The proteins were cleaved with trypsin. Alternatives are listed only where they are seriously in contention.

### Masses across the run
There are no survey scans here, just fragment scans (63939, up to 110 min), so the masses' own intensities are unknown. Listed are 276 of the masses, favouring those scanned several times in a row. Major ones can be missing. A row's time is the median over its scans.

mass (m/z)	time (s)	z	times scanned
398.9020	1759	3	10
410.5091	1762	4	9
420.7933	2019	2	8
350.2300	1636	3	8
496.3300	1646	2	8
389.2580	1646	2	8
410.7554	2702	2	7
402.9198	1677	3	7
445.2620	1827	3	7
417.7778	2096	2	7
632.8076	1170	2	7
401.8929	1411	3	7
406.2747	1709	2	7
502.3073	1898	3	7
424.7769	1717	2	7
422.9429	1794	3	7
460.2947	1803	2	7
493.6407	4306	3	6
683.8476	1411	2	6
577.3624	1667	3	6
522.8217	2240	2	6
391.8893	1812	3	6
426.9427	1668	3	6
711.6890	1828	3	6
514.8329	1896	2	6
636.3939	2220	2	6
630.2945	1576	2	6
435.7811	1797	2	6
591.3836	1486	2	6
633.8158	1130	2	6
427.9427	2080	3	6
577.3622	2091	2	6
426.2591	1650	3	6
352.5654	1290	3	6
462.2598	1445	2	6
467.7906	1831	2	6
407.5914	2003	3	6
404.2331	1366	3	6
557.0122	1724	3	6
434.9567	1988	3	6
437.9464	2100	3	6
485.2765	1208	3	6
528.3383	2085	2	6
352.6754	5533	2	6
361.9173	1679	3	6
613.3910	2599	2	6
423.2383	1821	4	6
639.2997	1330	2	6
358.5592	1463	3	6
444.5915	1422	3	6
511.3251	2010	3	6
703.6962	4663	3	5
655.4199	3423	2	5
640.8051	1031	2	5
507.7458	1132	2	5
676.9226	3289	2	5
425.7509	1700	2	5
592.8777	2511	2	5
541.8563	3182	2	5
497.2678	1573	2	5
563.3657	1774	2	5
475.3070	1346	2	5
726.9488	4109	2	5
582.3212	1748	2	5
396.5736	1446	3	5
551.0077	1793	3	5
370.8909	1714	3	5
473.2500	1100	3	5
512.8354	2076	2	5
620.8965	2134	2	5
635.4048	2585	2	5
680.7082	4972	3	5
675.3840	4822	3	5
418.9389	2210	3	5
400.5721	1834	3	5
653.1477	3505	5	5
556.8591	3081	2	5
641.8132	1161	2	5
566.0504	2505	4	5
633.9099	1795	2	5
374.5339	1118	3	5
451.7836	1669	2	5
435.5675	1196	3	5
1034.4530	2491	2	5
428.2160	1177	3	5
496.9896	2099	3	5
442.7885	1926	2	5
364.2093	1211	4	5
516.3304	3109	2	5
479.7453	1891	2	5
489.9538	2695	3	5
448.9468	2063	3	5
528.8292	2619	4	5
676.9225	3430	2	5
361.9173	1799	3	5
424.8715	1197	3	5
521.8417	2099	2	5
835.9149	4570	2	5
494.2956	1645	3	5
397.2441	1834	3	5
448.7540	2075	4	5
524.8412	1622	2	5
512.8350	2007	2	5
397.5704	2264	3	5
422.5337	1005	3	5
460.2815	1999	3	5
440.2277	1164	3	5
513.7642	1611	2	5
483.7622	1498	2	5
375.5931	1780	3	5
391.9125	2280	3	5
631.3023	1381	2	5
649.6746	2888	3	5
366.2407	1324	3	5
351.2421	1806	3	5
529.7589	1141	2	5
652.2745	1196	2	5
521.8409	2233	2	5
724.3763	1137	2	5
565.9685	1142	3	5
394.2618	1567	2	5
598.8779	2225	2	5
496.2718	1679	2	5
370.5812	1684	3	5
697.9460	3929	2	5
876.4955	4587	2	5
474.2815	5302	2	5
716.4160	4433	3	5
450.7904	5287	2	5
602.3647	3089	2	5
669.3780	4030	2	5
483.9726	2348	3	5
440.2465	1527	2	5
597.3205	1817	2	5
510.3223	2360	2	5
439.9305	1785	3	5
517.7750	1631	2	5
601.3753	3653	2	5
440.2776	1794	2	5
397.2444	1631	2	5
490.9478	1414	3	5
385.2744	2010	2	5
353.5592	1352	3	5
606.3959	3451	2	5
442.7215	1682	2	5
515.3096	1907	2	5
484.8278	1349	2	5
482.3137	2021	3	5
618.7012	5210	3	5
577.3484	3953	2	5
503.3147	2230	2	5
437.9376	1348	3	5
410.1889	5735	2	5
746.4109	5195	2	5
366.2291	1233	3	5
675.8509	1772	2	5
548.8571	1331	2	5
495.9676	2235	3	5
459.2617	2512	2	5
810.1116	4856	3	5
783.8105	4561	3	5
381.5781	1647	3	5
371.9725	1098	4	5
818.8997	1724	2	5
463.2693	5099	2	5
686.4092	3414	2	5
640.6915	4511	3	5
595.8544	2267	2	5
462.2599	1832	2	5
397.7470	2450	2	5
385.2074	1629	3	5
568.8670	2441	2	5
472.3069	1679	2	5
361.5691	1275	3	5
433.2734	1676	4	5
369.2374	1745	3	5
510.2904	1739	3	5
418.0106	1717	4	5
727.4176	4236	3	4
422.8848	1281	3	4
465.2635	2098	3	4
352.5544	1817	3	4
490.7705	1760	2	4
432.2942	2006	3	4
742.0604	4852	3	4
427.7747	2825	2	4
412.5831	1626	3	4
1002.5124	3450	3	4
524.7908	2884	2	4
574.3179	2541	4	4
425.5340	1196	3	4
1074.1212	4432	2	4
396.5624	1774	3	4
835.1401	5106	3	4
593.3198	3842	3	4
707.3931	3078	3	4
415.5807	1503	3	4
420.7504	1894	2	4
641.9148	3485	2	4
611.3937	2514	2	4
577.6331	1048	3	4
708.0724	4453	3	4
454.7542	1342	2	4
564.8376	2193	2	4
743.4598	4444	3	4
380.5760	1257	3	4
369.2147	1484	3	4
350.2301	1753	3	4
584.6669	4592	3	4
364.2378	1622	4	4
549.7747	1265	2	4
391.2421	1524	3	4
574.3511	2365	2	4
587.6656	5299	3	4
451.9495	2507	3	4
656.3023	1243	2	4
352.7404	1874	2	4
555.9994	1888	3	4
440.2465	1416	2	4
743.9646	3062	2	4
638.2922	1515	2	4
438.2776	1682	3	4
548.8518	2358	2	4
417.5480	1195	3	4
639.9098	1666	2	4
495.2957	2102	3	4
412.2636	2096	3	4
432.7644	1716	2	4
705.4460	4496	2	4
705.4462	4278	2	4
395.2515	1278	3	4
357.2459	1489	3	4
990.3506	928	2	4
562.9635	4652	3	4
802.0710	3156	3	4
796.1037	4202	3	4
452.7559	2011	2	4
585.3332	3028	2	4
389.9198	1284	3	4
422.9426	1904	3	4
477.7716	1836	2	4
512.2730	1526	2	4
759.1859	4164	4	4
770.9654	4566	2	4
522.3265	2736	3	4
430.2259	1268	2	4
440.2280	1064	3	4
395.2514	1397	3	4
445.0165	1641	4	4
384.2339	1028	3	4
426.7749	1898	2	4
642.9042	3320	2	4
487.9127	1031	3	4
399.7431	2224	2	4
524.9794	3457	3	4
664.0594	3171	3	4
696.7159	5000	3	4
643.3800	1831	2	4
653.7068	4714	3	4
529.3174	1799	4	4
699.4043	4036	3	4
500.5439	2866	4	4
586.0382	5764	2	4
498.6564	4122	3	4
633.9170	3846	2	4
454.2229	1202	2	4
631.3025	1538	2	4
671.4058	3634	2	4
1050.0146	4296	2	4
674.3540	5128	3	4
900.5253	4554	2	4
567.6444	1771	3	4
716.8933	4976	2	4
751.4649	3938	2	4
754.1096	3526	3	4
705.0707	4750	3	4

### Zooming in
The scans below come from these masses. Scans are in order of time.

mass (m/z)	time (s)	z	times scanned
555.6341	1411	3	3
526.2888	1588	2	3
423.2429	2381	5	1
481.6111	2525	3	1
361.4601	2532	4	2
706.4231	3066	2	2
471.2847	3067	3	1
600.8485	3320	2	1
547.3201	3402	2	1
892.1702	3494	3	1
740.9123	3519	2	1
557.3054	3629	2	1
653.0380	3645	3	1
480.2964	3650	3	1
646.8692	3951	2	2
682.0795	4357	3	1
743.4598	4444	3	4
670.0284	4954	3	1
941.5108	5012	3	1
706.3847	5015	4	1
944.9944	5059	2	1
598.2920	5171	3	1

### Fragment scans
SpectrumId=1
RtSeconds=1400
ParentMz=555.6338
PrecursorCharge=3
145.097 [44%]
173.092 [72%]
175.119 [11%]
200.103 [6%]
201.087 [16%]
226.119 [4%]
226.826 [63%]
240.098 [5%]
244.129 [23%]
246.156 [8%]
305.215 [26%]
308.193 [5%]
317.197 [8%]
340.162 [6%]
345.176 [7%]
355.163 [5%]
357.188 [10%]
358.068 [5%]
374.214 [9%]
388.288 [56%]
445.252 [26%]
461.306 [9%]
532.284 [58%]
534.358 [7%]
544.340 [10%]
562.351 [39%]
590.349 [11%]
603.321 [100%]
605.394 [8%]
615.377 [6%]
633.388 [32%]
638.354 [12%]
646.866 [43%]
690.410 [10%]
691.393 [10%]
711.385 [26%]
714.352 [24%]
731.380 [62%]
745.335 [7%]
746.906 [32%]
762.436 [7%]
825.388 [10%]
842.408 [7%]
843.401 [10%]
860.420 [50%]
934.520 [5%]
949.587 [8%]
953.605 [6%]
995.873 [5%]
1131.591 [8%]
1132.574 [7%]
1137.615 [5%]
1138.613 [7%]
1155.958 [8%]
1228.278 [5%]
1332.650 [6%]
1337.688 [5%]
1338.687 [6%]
Best candidate: TAAEK[TMTpro]EQASAQAR (confidence 0.99)
Peak annotations:
m/z 175.119: y1
m/z 246.156: y2
m/z 374.214: y3
m/z 445.252: y4
m/z 532.284: y5
m/z 603.321: y6
m/z 731.380: y7
m/z 860.420: y8
m/z 646.866: y9++
m/z 711.385: y10++
m/z 746.906: y11++
m/z 173.092: b2
m/z 244.129: b3
m/z 934.520: b6
m/z 357.188: y3-NH3
m/z 714.352: y7-NH3
m/z 842.408: y8-H2O
m/z 843.401: y8-NH3
m/z 638.354: y9-NH3++
m/z 226.119: b3-H2O
m/z 355.163: b4-H2O
m/z 145.097: a2
m/z 200.103: internal QA
m/z 201.087: internal AE
m/z 534.358: internal EK[TMTpro]-CO
m/z 544.340: internal EK[TMTpro]-H2O
m/z 562.351: internal EK[TMTpro]
m/z 615.377: internal AEK[TMTpro]-H2O
m/z 633.388: internal AEK[TMTpro]
m/z 690.410: internal K[TMTpro]EQ
m/z 691.393: internal EK[TMTpro]E
m/z 762.436: internal AEK[TMTpro]E
m/z 305.215: intact tag

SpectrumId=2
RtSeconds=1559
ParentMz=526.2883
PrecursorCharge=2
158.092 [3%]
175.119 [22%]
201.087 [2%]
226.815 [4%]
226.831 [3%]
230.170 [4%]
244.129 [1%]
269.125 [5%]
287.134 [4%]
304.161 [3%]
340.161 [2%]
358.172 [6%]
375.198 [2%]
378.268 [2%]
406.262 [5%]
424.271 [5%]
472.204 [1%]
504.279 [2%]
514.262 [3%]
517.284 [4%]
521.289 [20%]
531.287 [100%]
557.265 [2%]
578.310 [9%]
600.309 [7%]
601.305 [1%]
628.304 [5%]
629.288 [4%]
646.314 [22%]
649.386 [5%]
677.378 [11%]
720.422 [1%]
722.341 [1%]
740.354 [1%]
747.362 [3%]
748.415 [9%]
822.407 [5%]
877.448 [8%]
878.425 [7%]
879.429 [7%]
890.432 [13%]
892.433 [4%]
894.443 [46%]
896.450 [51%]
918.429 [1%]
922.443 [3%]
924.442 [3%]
Best candidate: [TMTpro]-TN[Deamidated]GVAER (confidence 0.99)
Peak annotations:
m/z 175.119: y1
m/z 304.161: y2
m/z 375.198: y3
m/z 531.287: y5
m/z 646.314: y6
m/z 406.262: b1
m/z 521.289: b2
m/z 578.310: b3
m/z 677.378: b4
m/z 748.415: b5
m/z 158.092: y1-NH3
m/z 287.134: y2-NH3
m/z 358.172: y3-NH3
m/z 514.262: y5-NH3
m/z 628.304: y6-H2O
m/z 629.288: y6-NH3
m/z 378.268: a1
m/z 649.386: a4
m/z 720.422: a5
m/z 517.284: precursor-H2O++
m/z 201.087: internal AE

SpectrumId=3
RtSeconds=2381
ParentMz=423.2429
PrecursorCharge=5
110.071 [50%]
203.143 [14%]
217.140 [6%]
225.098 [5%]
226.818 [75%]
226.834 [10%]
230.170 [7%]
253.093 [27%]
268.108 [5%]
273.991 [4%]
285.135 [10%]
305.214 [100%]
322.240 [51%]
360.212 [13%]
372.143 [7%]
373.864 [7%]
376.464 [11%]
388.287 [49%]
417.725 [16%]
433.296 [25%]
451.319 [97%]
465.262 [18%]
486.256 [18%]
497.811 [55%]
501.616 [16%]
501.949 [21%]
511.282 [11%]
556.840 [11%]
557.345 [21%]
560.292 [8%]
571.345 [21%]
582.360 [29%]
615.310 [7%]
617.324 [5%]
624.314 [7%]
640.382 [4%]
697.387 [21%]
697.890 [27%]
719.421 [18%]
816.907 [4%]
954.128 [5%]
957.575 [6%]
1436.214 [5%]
Best candidate: [TMTpro]-QK[TMTpro]EFHDHMK[TMTpro] (confidence 0.99)
Peak annotations:
m/z 451.319: y1
m/z 582.360: y2
m/z 719.421: y3
m/z 360.212: y3++
m/z 417.725: y4++
m/z 486.256: y5++
m/z 624.314: y7++
m/z 433.296: b2++
m/z 497.811: b3++
m/z 571.345: b4++
m/z 697.387: b6++
m/z 465.262: b6+++
m/z 615.310: y7-H2O++
m/z 225.098: internal HD-CO
m/z 253.093: internal HD
m/z 285.135: internal FH
m/z 110.071: immonium H
m/z 305.214: intact tag
m/z 697.890: b6++ iso1

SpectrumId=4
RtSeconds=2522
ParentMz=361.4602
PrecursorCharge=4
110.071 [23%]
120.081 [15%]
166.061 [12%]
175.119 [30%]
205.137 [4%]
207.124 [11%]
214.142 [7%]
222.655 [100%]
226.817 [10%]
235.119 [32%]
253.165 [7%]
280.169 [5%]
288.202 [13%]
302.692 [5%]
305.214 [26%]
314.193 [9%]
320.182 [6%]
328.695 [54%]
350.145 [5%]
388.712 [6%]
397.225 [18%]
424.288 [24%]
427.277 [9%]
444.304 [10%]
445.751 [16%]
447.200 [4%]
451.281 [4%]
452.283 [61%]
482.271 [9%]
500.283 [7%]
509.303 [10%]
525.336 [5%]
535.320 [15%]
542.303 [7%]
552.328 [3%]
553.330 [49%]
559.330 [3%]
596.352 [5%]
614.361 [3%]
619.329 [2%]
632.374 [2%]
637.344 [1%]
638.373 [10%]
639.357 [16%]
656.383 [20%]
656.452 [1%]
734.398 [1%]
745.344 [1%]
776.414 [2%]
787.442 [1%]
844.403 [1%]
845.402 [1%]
Best candidate: [TMTpro]-FTPHPDLRR (confidence 0.99)
Peak annotations:
m/z 175.119: y1
m/z 444.304: y3
m/z 222.655: y3++
m/z 559.330: y4
m/z 280.169: y4++
m/z 656.383: y5
m/z 328.695: y5++
m/z 397.225: y6++
m/z 445.751: y7++
m/z 452.283: b1
m/z 553.330: b2
m/z 787.442: b4
m/z 314.193: y2-NH3
m/z 427.277: y3-NH3
m/z 214.142: y3-NH3++
m/z 542.303: y4-NH3
m/z 638.373: y5-H2O
m/z 639.357: y5-NH3
m/z 320.182: y5-NH3++
m/z 776.414: y6-NH3
m/z 388.712: y6-NH3++
m/z 535.320: b2-H2O
m/z 632.374: b3-H2O
m/z 424.288: a1
m/z 525.336: a2
m/z 207.124: internal PH-CO
m/z 235.119: internal PH
m/z 350.145: internal HPD
m/z 447.200: internal PHPD
m/z 482.271: internal PDLR
m/z 110.071: immonium H
m/z 120.081: immonium F
m/z 305.214: intact tag

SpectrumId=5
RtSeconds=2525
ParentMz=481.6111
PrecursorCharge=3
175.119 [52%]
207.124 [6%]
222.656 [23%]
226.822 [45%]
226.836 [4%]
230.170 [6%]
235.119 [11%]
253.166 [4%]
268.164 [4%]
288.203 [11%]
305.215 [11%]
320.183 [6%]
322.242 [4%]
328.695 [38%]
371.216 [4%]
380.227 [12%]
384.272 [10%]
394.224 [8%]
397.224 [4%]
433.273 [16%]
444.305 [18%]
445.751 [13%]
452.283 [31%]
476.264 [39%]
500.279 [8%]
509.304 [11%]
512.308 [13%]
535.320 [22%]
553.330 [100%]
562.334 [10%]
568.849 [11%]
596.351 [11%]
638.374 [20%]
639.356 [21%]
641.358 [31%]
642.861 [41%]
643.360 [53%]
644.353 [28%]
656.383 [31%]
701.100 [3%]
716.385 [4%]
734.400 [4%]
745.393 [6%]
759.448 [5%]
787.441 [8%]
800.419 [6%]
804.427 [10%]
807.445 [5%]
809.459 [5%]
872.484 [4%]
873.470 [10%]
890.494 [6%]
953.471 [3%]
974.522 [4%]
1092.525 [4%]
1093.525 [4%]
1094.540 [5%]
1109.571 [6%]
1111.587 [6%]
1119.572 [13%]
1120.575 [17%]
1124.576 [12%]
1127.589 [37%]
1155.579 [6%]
The same neutral mass as scan 4, in a different charge state and at about the same time. Shared peaks include scan 4's b4, y1, y3, y3++, y5, y5++, y6++ and y7++.
Best candidate: [TMTpro]-FTPHPDLRR (confidence 0.99)
Peak annotations:
m/z 175.119: y1
m/z 444.305: y3
m/z 222.656: y3++
m/z 656.383: y5
m/z 328.695: y5++
m/z 397.224: y6++
m/z 890.494: y7
m/z 445.751: y7++
m/z 452.283: b1
m/z 553.330: b2
m/z 787.441: b4
m/z 394.224: b4++
m/z 638.374: y5-H2O
m/z 639.356: y5-NH3
m/z 320.183: y5-NH3++
m/z 872.484: y7-H2O
m/z 873.470: y7-NH3
m/z 974.522: y8-NH3
m/z 535.320: b2-H2O
m/z 759.448: a4
m/z 207.124: internal PH-CO
m/z 235.119: internal PH
m/z 716.385: internal PHPDLR
m/z 305.215: intact tag

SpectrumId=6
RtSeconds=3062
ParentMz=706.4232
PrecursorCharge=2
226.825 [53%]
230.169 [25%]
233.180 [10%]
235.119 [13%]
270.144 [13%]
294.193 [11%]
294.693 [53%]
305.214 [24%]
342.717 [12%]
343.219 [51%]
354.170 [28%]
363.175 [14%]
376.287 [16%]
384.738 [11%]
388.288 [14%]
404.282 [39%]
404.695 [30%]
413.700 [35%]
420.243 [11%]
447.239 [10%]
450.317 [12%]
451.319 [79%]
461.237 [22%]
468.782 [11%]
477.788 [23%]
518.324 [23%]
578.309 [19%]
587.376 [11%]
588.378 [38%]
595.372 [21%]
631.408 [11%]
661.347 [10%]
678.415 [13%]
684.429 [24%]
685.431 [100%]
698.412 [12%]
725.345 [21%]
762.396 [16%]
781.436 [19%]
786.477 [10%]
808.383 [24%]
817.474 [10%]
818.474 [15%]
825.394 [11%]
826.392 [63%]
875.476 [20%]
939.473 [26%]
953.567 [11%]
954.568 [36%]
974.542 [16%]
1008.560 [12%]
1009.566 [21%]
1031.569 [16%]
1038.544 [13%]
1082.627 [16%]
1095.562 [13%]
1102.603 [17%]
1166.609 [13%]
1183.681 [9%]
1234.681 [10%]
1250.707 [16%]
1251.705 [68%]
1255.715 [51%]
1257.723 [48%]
Best candidate: [TMTpro]-VNLGEGSK[TMTpro] (confidence 0.95)
Peak annotations:
m/z 451.319: y1
m/z 595.372: y3
m/z 781.436: y5
m/z 1008.560: y7
m/z 404.282: b1
m/z 518.324: b2
m/z 631.408: b3
m/z 817.474: b5
m/z 376.287: a1
m/z 305.214: intact tag
Apparently also in the isolation window: [TMTpro]-DGTM[Oxidation]TLVGAPATPHK[TMTpro] (3+, m/z 707.39): b3 578.309, y2 588.378, y3 685.431, b4 725.345, y4 786.477, b5 826.392, b6 939.473, y6 954.568, b7 1038.544, y8 1082.627, b8 1095.562, b9 1166.609

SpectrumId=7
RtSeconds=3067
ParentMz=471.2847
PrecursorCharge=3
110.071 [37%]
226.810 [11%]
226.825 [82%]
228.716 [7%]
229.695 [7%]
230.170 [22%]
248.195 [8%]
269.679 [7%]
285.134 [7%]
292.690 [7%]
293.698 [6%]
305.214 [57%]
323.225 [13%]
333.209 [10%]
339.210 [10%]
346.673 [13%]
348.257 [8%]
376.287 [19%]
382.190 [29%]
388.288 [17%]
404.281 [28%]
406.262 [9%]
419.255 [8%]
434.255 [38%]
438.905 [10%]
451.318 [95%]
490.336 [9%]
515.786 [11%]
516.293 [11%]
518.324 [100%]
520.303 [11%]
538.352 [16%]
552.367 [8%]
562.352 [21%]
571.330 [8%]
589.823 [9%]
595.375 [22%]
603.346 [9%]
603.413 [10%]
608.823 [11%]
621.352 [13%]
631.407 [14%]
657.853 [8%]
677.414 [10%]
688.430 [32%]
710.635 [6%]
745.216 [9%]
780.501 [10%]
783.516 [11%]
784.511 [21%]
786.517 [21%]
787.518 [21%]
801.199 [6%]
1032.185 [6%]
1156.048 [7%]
Same neutral mass as scan 6, at another charge and at about the same time. The peaks in common include scan 6's b1, b2, b3, y1 and y3.
Best candidate: [TMTpro]-VNLGEGSK[TMTpro] (confidence 0.99)
Peak annotations:
m/z 451.318: y1
m/z 538.352: y2
m/z 269.679: y2++
m/z 595.375: y3
m/z 404.281: b1
m/z 518.324: b2
m/z 631.407: b3
m/z 688.430: b4
m/z 376.287: a1
m/z 603.413: a3
m/z 305.214: intact tag

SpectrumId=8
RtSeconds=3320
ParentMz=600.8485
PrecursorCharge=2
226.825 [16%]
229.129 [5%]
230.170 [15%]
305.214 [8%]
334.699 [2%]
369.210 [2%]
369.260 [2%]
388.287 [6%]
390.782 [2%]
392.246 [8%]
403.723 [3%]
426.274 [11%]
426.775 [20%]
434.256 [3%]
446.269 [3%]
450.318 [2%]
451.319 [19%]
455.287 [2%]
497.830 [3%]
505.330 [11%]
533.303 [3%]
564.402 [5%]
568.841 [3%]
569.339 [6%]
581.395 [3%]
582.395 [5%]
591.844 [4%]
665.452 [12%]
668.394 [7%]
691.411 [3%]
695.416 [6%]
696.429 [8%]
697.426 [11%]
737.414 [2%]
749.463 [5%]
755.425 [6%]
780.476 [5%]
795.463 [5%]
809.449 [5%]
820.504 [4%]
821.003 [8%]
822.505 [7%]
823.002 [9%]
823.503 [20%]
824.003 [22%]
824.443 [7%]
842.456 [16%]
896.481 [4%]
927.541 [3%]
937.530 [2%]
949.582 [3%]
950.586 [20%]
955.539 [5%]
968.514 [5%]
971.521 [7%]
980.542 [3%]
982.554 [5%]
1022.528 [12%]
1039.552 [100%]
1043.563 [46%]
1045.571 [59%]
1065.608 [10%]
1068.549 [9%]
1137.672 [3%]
Best candidate: [TMTpro]-SIYSSLAR (confidence 0.90)
Peak annotations:
m/z 446.269: y4
m/z 533.303: y5
m/z 809.449: y7
m/z 392.246: b1
m/z 505.330: b2
m/z 668.394: b3
m/z 755.425: b4
m/z 842.456: b5
m/z 955.539: b6
m/z 229.129: y2-NH3
m/z 737.414: b4-H2O
m/z 824.443: b5-H2O
m/z 937.530: b6-H2O
m/z 927.541: a6
m/z 591.844: precursor-H2O++
m/z 305.214: intact tag

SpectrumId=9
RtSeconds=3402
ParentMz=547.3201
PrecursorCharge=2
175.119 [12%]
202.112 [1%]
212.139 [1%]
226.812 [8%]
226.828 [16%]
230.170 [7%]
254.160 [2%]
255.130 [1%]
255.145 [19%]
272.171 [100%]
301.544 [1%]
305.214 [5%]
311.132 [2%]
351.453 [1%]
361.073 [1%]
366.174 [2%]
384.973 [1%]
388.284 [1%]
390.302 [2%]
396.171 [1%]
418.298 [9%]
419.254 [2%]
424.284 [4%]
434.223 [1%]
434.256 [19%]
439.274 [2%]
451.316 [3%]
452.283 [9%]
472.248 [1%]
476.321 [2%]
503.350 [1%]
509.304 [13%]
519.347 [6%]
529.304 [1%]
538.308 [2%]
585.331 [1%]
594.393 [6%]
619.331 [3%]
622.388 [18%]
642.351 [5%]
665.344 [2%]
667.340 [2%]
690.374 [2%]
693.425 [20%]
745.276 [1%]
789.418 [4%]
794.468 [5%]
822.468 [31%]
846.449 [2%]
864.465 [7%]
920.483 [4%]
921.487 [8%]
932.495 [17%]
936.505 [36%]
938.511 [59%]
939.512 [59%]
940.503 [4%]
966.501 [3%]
Best candidate: [TMTpro]-FGIAEPR (confidence 0.99)
Peak annotations:
m/z 175.119: y1
m/z 272.171: y2
m/z 472.248: y4
m/z 585.331: y5
m/z 642.351: y6
m/z 452.283: b1
m/z 509.304: b2
m/z 622.388: b3
m/z 693.425: b4
m/z 822.468: b5
m/z 254.160: y2-H2O
m/z 255.145: y2-NH3
m/z 424.284: a1
m/z 594.393: a3
m/z 794.468: a5
m/z 305.214: intact tag

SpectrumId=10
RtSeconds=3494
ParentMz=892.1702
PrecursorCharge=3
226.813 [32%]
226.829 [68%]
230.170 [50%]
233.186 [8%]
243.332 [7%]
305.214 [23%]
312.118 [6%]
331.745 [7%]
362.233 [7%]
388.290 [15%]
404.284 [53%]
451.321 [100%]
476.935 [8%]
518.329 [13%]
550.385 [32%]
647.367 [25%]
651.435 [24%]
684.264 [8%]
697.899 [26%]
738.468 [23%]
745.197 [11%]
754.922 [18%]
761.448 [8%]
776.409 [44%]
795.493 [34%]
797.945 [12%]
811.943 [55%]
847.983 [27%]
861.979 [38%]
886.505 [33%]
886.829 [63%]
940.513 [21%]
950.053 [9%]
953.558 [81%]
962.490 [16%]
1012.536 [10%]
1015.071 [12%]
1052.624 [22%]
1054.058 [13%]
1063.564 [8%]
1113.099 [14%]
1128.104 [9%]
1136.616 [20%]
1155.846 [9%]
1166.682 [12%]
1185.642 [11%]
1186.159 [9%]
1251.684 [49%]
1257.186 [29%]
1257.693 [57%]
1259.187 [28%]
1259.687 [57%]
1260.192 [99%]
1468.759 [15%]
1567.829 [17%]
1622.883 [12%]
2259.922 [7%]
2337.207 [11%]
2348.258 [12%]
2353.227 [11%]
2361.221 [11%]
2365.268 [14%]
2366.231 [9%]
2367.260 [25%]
Best candidate: [TMTpro]-VNEEWK[TMTpro]NNVGTGSTVK[TMTpro] (confidence 0.99)
Peak annotations:
m/z 451.321: y1
m/z 550.385: y2
m/z 651.435: y3
m/z 738.468: y4
m/z 795.493: y5
m/z 953.558: y7
m/z 1052.624: y8
m/z 1166.682: y9
m/z 950.053: y12++
m/z 404.284: b1
m/z 518.329: b2
m/z 647.367: b3
m/z 776.409: b4
m/z 962.490: b5
m/z 697.899: b6++
m/z 754.922: b7++
m/z 1622.883: b8
m/z 811.943: b8++
m/z 940.513: b11++
m/z 1012.536: b13++
m/z 1054.058: b14-H2O++
m/z 886.505: precursor-NH3+++
m/z 305.214: intact tag

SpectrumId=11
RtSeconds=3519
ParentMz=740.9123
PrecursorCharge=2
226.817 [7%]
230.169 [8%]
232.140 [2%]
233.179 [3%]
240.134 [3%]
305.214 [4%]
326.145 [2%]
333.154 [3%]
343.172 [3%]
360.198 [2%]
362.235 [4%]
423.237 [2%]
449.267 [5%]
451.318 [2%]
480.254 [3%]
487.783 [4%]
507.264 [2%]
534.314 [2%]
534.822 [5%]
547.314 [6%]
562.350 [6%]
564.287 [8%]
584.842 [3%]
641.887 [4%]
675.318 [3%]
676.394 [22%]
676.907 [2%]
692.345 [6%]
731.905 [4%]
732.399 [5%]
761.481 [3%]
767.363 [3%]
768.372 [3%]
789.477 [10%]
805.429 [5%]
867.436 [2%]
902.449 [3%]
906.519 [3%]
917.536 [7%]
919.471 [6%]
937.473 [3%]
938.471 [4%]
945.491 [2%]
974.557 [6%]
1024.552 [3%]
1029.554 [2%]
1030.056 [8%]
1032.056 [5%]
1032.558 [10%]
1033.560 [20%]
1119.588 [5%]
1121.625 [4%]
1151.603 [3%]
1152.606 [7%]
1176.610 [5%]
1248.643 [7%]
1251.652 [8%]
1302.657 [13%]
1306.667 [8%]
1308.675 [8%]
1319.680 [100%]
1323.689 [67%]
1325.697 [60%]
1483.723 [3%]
Best candidate: [TMTpro]-GSLNIQGFQGR (confidence 0.99)
Peak annotations:
m/z 232.140: y2
m/z 360.198: y3
m/z 507.264: y4
m/z 564.287: y5
m/z 692.345: y6
m/z 805.429: y7
m/z 919.471: y8
m/z 1032.558: y9
m/z 1119.588: y10
m/z 362.235: b1
m/z 449.267: b2
m/z 562.350: b3
m/z 676.394: b4
m/z 789.477: b5
m/z 917.536: b6
m/z 974.557: b7
m/z 1121.625: b8
m/z 343.172: y3-NH3
m/z 675.318: y6-NH3
m/z 902.449: y8-NH3
m/z 761.481: a5
m/z 731.905: precursor-H2O++
m/z 732.399: precursor-NH3++
m/z 333.154: internal QGF
m/z 305.214: intact tag
Apparently also in the isolation window: [TMTpro]-K[TMTpro]TNDTLAVTGEAFSR (3+, m/z 740.08): y4 480.254, y7 767.363, y9 937.473, y11 1151.603

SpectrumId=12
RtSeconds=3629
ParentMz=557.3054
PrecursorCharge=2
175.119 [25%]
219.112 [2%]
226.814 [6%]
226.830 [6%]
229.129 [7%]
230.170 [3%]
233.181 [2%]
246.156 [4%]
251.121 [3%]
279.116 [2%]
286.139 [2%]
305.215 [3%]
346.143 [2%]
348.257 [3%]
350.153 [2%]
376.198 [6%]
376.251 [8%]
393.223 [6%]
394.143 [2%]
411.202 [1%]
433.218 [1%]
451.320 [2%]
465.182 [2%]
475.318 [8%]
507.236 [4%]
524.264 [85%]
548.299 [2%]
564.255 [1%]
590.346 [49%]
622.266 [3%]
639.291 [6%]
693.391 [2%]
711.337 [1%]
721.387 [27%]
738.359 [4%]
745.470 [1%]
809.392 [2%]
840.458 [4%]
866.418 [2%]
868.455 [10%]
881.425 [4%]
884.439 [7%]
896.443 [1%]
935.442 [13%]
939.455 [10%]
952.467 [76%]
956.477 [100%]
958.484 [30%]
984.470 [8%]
Best candidate: [TMTpro]-AVDMFAR (confidence 0.99)
Peak annotations:
m/z 175.119: y1
m/z 246.156: y2
m/z 393.223: y3
m/z 524.264: y4
m/z 639.291: y5
m/z 738.359: y6
m/z 376.251: b1
m/z 475.318: b2
m/z 590.346: b3
m/z 721.387: b4
m/z 868.455: b5
m/z 229.129: y2-NH3
m/z 376.198: y3-NH3
m/z 507.236: y4-NH3
m/z 622.266: y5-NH3
m/z 348.257: a1
m/z 693.391: a4
m/z 840.458: a5
m/z 548.299: precursor-H2O++
m/z 219.112: internal FA
m/z 251.121: internal MF-CO
m/z 279.116: internal MF
m/z 346.143: internal VDM
m/z 350.153: internal MFA
m/z 394.143: internal DMF
m/z 465.182: internal DMFA
m/z 305.215: intact tag

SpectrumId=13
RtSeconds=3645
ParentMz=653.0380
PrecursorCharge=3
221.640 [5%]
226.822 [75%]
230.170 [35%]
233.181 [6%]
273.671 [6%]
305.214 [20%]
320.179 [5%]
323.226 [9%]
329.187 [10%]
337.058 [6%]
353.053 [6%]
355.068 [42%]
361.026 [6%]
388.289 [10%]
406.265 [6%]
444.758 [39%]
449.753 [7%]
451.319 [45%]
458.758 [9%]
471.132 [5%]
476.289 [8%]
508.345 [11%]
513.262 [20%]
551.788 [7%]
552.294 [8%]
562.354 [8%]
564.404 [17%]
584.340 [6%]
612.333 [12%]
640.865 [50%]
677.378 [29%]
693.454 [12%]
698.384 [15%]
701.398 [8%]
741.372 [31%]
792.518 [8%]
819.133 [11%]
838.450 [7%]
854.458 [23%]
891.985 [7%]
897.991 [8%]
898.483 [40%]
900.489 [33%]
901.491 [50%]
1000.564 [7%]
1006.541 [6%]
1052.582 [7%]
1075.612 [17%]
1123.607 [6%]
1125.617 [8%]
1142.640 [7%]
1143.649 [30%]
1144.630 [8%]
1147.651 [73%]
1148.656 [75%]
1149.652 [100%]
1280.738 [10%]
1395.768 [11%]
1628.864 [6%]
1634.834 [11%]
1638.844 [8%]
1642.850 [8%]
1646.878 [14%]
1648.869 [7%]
Best candidate: unidentified

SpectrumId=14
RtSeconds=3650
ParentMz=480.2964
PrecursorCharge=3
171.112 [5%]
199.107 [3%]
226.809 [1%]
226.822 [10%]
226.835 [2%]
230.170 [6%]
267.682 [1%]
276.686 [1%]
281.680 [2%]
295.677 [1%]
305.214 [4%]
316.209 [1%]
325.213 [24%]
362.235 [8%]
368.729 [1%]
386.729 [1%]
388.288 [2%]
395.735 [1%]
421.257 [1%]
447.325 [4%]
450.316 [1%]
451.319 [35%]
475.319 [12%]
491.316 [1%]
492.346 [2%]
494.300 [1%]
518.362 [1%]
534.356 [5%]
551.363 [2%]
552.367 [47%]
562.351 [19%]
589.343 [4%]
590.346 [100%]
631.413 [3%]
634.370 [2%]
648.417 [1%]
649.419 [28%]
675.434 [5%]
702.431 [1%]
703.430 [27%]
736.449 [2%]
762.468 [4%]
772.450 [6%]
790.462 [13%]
Best candidate: [TMTpro]-GLDLSPTK[TMTpro] (confidence 0.99)
Peak annotations:
m/z 451.319: y1
m/z 552.367: y2
m/z 276.686: y2++
m/z 649.419: y3
m/z 325.213: y3++
m/z 736.449: y4
m/z 368.729: y4++
m/z 362.235: b1
m/z 475.319: b2
m/z 590.346: b3
m/z 703.430: b4
m/z 790.462: b5
m/z 534.356: y2-H2O
m/z 267.682: y2-H2O++
m/z 631.413: y3-H2O
m/z 316.209: y3-H2O++
m/z 772.450: b5-H2O
m/z 447.325: a2
m/z 562.351: a3
m/z 675.434: a4
m/z 762.468: a5
m/z 171.112: internal PT-CO
m/z 199.107: internal PT
m/z 305.214: intact tag

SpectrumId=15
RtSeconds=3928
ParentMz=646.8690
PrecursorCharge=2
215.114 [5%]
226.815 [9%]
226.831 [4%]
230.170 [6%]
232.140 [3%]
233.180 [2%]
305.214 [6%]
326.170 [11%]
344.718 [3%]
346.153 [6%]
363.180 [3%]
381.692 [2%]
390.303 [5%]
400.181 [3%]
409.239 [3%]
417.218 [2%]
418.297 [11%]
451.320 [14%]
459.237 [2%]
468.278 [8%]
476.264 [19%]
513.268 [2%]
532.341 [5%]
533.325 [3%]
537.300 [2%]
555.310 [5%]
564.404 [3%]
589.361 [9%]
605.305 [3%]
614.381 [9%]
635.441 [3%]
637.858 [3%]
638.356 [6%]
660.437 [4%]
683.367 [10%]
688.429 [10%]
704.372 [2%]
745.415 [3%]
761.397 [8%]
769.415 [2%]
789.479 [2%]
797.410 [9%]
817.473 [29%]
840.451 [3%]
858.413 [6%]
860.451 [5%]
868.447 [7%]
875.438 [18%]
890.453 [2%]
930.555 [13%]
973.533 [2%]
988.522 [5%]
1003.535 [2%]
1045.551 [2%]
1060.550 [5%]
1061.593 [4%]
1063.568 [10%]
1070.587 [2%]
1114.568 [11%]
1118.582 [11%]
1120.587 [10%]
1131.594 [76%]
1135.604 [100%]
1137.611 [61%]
Best candidate: [TMTpro]-LNGVELMGR (confidence 0.99)
Peak annotations:
m/z 232.140: y2
m/z 363.180: y3
m/z 476.264: y4
m/z 605.305: y5
m/z 704.372: y6
m/z 761.397: y7
m/z 875.438: y8
m/z 418.297: b1
m/z 532.341: b2
m/z 589.361: b3
m/z 688.429: b4
m/z 817.473: b5
m/z 930.555: b6
m/z 1061.593: b7
m/z 215.114: y2-NH3
m/z 346.153: y3-NH3
m/z 459.237: y4-NH3
m/z 858.413: y8-NH3
m/z 390.303: a1
m/z 660.437: a4
m/z 789.479: a5
m/z 637.858: precursor-H2O++
m/z 638.356: precursor-NH3++
m/z 400.181: internal NGVE
m/z 305.214: intact tag
Apparently also in the isolation window: [TMTpro]-YSQNAPLDMYK[TMTpro] (3+, m/z 646.68): y1 451.320, b2 555.310, y2 614.381, b3 683.367, b4 797.410, y4 860.451, b5 868.447, y5 973.533, y6 1070.587

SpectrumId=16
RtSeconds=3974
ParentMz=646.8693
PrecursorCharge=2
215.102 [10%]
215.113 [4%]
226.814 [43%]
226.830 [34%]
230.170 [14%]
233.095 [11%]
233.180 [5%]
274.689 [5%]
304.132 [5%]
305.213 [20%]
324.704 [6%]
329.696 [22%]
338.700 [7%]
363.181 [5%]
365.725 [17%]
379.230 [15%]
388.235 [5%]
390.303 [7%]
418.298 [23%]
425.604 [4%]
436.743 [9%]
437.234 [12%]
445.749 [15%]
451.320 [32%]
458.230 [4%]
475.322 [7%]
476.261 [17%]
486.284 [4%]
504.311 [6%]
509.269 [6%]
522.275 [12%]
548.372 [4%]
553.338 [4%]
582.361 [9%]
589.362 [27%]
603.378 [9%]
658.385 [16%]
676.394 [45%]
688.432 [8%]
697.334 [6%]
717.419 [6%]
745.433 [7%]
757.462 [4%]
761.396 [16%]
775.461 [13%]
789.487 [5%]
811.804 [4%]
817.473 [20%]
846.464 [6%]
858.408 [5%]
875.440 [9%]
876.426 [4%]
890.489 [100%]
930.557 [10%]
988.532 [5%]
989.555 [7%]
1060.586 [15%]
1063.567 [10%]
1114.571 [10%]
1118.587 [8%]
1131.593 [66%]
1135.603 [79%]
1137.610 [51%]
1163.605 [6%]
Same precursor as scan 15. Recurring here: scan 15's b3, b4, b5, b6, y3, y4, y7 and y8.
Best candidate: [TMTpro]-LNGVELMGR (confidence 0.99)
Peak annotations:
m/z 363.181: y3
m/z 476.261: y4
m/z 761.396: y7
m/z 875.440: y8
m/z 418.298: b1
m/z 589.362: b3
m/z 688.432: b4
m/z 817.473: b5
m/z 930.557: b6
m/z 215.113: y2-NH3
m/z 858.408: y8-NH3
m/z 390.303: a1
m/z 305.213: intact tag

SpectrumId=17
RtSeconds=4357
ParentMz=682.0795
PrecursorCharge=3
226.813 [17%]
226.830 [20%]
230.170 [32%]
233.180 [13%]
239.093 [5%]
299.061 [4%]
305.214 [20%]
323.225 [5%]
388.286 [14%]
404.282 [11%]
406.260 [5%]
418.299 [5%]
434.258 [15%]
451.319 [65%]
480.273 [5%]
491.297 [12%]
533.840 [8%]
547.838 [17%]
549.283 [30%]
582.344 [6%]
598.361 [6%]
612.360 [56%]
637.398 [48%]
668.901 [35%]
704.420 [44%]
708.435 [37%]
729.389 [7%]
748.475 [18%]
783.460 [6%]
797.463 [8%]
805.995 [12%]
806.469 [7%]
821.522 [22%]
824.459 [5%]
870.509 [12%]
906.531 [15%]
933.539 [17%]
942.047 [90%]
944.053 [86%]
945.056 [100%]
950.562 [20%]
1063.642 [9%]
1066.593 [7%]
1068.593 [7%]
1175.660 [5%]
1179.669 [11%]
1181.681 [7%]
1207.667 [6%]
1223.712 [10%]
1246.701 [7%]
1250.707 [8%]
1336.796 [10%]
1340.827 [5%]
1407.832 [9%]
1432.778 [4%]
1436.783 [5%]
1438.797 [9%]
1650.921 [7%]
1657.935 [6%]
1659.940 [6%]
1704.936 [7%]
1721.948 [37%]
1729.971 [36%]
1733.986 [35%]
Best candidate: [TMTpro]-EDK[TMTpro]IELAWK[TMTpro] (confidence 0.99)
Peak annotations:
m/z 451.319: y1
m/z 637.398: y2
m/z 708.435: y3
m/z 821.522: y4
m/z 950.562: y5
m/z 1063.642: y6
m/z 748.475: y7++
m/z 805.995: y8++
m/z 434.258: b1
m/z 549.283: b2
m/z 491.297: b3++
m/z 547.838: b4++
m/z 1223.712: b5
m/z 612.360: b5++
m/z 1336.796: b6
m/z 668.901: b6++
m/z 1407.832: b7
m/z 704.420: b7++
m/z 797.463: b8++
m/z 933.539: y5-NH3
m/z 406.260: a1
m/z 305.214: intact tag

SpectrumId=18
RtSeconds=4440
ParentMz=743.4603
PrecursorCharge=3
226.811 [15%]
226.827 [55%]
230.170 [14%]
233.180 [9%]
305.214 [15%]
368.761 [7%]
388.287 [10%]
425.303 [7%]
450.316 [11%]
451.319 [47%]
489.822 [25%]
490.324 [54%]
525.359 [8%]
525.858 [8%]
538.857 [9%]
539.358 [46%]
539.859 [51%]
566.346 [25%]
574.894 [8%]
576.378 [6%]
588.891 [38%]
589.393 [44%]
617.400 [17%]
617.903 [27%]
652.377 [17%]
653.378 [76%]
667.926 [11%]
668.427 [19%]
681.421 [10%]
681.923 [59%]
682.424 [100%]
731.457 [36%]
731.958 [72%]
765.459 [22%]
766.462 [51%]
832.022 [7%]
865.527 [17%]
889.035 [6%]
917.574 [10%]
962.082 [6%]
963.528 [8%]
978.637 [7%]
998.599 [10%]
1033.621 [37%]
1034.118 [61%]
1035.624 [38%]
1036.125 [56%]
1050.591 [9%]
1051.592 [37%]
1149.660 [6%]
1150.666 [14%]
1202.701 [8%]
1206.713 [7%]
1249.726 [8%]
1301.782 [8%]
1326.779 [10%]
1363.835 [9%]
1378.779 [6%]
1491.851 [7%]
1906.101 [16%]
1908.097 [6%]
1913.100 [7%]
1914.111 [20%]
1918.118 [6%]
Best candidate: [TMTpro]-K[TMTpro]IEVVGEVISDK[TMTpro] (confidence 0.99)
Peak annotations:
m/z 451.319: y1
m/z 566.346: y2
m/z 653.378: y3
m/z 766.462: y4
m/z 865.527: y5
m/z 1051.592: y7
m/z 1150.666: y8
m/z 1249.726: y9
m/z 1378.779: y10
m/z 1491.851: y11
m/z 490.324: b3++
m/z 539.859: b4++
m/z 589.393: b5++
m/z 617.903: b6++
m/z 1363.835: b7
m/z 682.424: b7++
m/z 731.958: b8++
m/z 832.022: b10++
m/z 305.214: intact tag

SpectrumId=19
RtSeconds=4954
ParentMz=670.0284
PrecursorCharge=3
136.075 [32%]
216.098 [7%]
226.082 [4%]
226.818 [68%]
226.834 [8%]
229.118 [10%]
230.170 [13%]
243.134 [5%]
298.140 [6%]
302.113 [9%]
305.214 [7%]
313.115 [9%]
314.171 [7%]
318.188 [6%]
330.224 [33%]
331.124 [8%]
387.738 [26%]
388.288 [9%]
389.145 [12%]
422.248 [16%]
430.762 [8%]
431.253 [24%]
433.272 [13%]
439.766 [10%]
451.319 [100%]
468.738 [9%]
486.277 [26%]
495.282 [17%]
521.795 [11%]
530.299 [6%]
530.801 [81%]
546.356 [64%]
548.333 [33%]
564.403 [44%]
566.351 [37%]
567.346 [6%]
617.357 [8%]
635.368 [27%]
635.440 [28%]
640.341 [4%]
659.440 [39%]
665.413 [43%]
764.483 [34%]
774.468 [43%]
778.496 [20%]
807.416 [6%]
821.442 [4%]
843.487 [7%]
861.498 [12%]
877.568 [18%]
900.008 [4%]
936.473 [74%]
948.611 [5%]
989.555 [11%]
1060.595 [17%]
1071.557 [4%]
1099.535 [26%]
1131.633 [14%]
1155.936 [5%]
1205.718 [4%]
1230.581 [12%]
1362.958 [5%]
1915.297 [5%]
Best candidate: [TMTpro]-SGVSWDYMIVDK[TMTpro] (confidence 0.99)
Peak annotations:
m/z 451.319: y1
m/z 566.351: y2
m/z 665.413: y3
m/z 778.496: y4
m/z 548.333: b3
m/z 635.368: b4
m/z 821.442: b5
m/z 936.473: b6
m/z 1099.535: b7
m/z 1230.581: b8
m/z 431.253: b2-H2O
m/z 617.357: b4-H2O
m/z 389.145: internal SWD
m/z 136.075: immonium Y
m/z 305.214: intact tag
Apparently also in the isolation window: [TMTpro]-GALIDSQAAIEALK[TMTpro] (3+, m/z 670.07): b2 433.272, b3 546.356, y2 564.403, y3 635.440, b4 659.440, y4 764.483, b5 774.468, b6 861.498, y5 877.568, b7 989.555, b8 1060.595, b9 1131.633

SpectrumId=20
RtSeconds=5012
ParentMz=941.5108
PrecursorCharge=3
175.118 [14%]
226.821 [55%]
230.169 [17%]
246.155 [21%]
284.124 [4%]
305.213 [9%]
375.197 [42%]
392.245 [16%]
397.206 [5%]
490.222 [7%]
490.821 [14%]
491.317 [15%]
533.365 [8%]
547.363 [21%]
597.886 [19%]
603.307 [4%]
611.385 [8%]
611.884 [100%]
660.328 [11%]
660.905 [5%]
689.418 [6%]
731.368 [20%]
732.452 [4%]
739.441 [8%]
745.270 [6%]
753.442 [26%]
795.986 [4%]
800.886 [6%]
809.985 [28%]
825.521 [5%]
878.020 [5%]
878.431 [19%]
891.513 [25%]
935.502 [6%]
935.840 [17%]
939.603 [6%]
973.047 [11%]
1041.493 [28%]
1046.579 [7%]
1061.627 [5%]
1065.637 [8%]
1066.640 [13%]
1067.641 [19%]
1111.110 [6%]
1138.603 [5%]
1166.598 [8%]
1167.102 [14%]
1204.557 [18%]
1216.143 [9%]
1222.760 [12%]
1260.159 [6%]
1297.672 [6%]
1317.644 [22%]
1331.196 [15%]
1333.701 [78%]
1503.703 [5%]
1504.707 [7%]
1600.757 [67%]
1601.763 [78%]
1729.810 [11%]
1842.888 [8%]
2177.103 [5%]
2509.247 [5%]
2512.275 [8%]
Best candidate: [TMTpro]-SVGK[TMTpro]LEPGELYYFAGIDEAR (confidence 0.99)
Peak annotations:
m/z 175.118: y1
m/z 246.155: y2
m/z 375.197: y3
m/z 490.222: y4
m/z 603.307: y5
m/z 660.328: y6
m/z 731.368: y7
m/z 878.431: y8
m/z 1041.493: y9
m/z 1204.557: y10
m/z 1317.644: y11
m/z 1503.703: y13
m/z 1600.757: y14
m/z 800.886: y14++
m/z 1729.810: y15
m/z 1842.888: y16
m/z 1166.598: y18++
m/z 1216.143: y19++
m/z 392.245: b1
m/z 491.317: b2
m/z 490.821: b4++
m/z 547.363: b5++
m/z 1222.760: b6
m/z 611.884: b6++
m/z 753.442: b9++
m/z 809.985: b10++
m/z 891.513: b11++
m/z 973.047: b12++
m/z 1046.579: b13++
m/z 935.502: precursor-H2O+++
m/z 935.840: precursor-NH3+++
m/z 284.124: internal EPG
m/z 397.206: internal LEPG
m/z 732.452: internal GK[TMTpro]LE
m/z 305.213: intact tag
m/z 1167.102: y18++ iso1
m/z 1504.707: y13 iso1
m/z 1601.763: y14 iso1

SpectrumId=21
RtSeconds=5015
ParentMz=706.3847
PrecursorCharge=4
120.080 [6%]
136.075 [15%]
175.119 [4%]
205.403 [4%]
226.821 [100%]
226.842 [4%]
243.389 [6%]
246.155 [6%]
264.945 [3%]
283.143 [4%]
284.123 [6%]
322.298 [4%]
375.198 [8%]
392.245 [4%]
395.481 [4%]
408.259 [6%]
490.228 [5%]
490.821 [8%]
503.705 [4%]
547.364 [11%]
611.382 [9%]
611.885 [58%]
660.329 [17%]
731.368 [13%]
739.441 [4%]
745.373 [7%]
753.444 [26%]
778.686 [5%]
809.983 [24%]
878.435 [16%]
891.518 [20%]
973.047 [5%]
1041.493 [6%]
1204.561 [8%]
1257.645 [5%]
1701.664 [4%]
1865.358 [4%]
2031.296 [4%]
The same neutral mass as scan 20, at another charge and at about the same time. Recurring here: scan 20's y2, y3, y4, y6, y7, y8, y9 and y10.
Best candidate: [TMTpro]-SVGK[TMTpro]LEPGELYYFAGIDEAR (confidence 0.99)
Peak annotations:
m/z 175.119: y1
m/z 246.155: y2
m/z 375.198: y3
m/z 490.228: y4
m/z 660.329: y6
m/z 731.368: y7
m/z 878.435: y8
m/z 1041.493: y9
m/z 1204.561: y10
m/z 392.245: b1
m/z 490.821: b4++
m/z 547.364: b5++
m/z 611.885: b6++
m/z 753.444: b9++
m/z 809.983: b10++
m/z 891.518: b11++
m/z 973.047: b12++
m/z 284.123: internal EPG
m/z 120.080: immonium F
m/z 136.075: immonium Y

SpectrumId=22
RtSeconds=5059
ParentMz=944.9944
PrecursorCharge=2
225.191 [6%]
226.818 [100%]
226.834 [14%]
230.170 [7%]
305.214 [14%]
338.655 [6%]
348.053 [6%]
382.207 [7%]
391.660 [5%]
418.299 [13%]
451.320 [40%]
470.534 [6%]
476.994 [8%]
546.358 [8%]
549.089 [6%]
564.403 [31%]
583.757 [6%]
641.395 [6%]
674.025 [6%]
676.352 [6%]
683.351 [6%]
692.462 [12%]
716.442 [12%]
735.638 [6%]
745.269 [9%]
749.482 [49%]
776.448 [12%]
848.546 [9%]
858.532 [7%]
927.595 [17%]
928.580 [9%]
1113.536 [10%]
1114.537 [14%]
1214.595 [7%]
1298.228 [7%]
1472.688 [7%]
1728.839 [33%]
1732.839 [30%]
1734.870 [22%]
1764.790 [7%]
Best candidate: none found

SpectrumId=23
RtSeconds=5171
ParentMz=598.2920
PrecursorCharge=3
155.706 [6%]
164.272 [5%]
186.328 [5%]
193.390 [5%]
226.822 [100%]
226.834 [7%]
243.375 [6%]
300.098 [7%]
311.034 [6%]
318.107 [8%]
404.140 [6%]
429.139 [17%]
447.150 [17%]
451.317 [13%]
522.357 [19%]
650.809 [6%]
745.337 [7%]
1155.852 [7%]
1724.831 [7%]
Best candidate: unassigned

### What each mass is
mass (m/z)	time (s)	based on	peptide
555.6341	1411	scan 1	TAAEK[TMTpro]EQASAQAR
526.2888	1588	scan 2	[TMTpro]-TN[Deamidated]GVAER
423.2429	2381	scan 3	[TMTpro]-QK[TMTpro]EFHDHMK[TMTpro]
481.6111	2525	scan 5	[TMTpro]-FTPHPDLRR
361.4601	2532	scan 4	[TMTpro]-FTPHPDLRR
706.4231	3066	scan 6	[TMTpro]-VNLGEGSK[TMTpro]
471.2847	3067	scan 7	[TMTpro]-VNLGEGSK[TMTpro]
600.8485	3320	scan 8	[TMTpro]-SIYSSLAR
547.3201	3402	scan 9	[TMTpro]-FGIAEPR
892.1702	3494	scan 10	[TMTpro]-VNEEWK[TMTpro]NNVGTGSTVK[TMTpro]
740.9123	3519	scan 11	[TMTpro]-GSLNIQGFQGR
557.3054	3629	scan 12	[TMTpro]-AVDMFAR
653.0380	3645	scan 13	no label
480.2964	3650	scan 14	[TMTpro]-GLDLSPTK[TMTpro]
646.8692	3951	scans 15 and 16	[TMTpro]-LNGVELMGR
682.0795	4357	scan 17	[TMTpro]-EDK[TMTpro]IELAWK[TMTpro]
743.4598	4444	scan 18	[TMTpro]-K[TMTpro]IEVVGEVISDK[TMTpro]
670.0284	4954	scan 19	[TMTpro]-SGVSWDYMIVDK[TMTpro]
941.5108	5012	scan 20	[TMTpro]-SVGK[TMTpro]LEPGELYYFAGIDEAR
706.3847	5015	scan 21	[TMTpro]-SVGK[TMTpro]LEPGELYYFAGIDEAR
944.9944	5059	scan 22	no label
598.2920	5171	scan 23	no label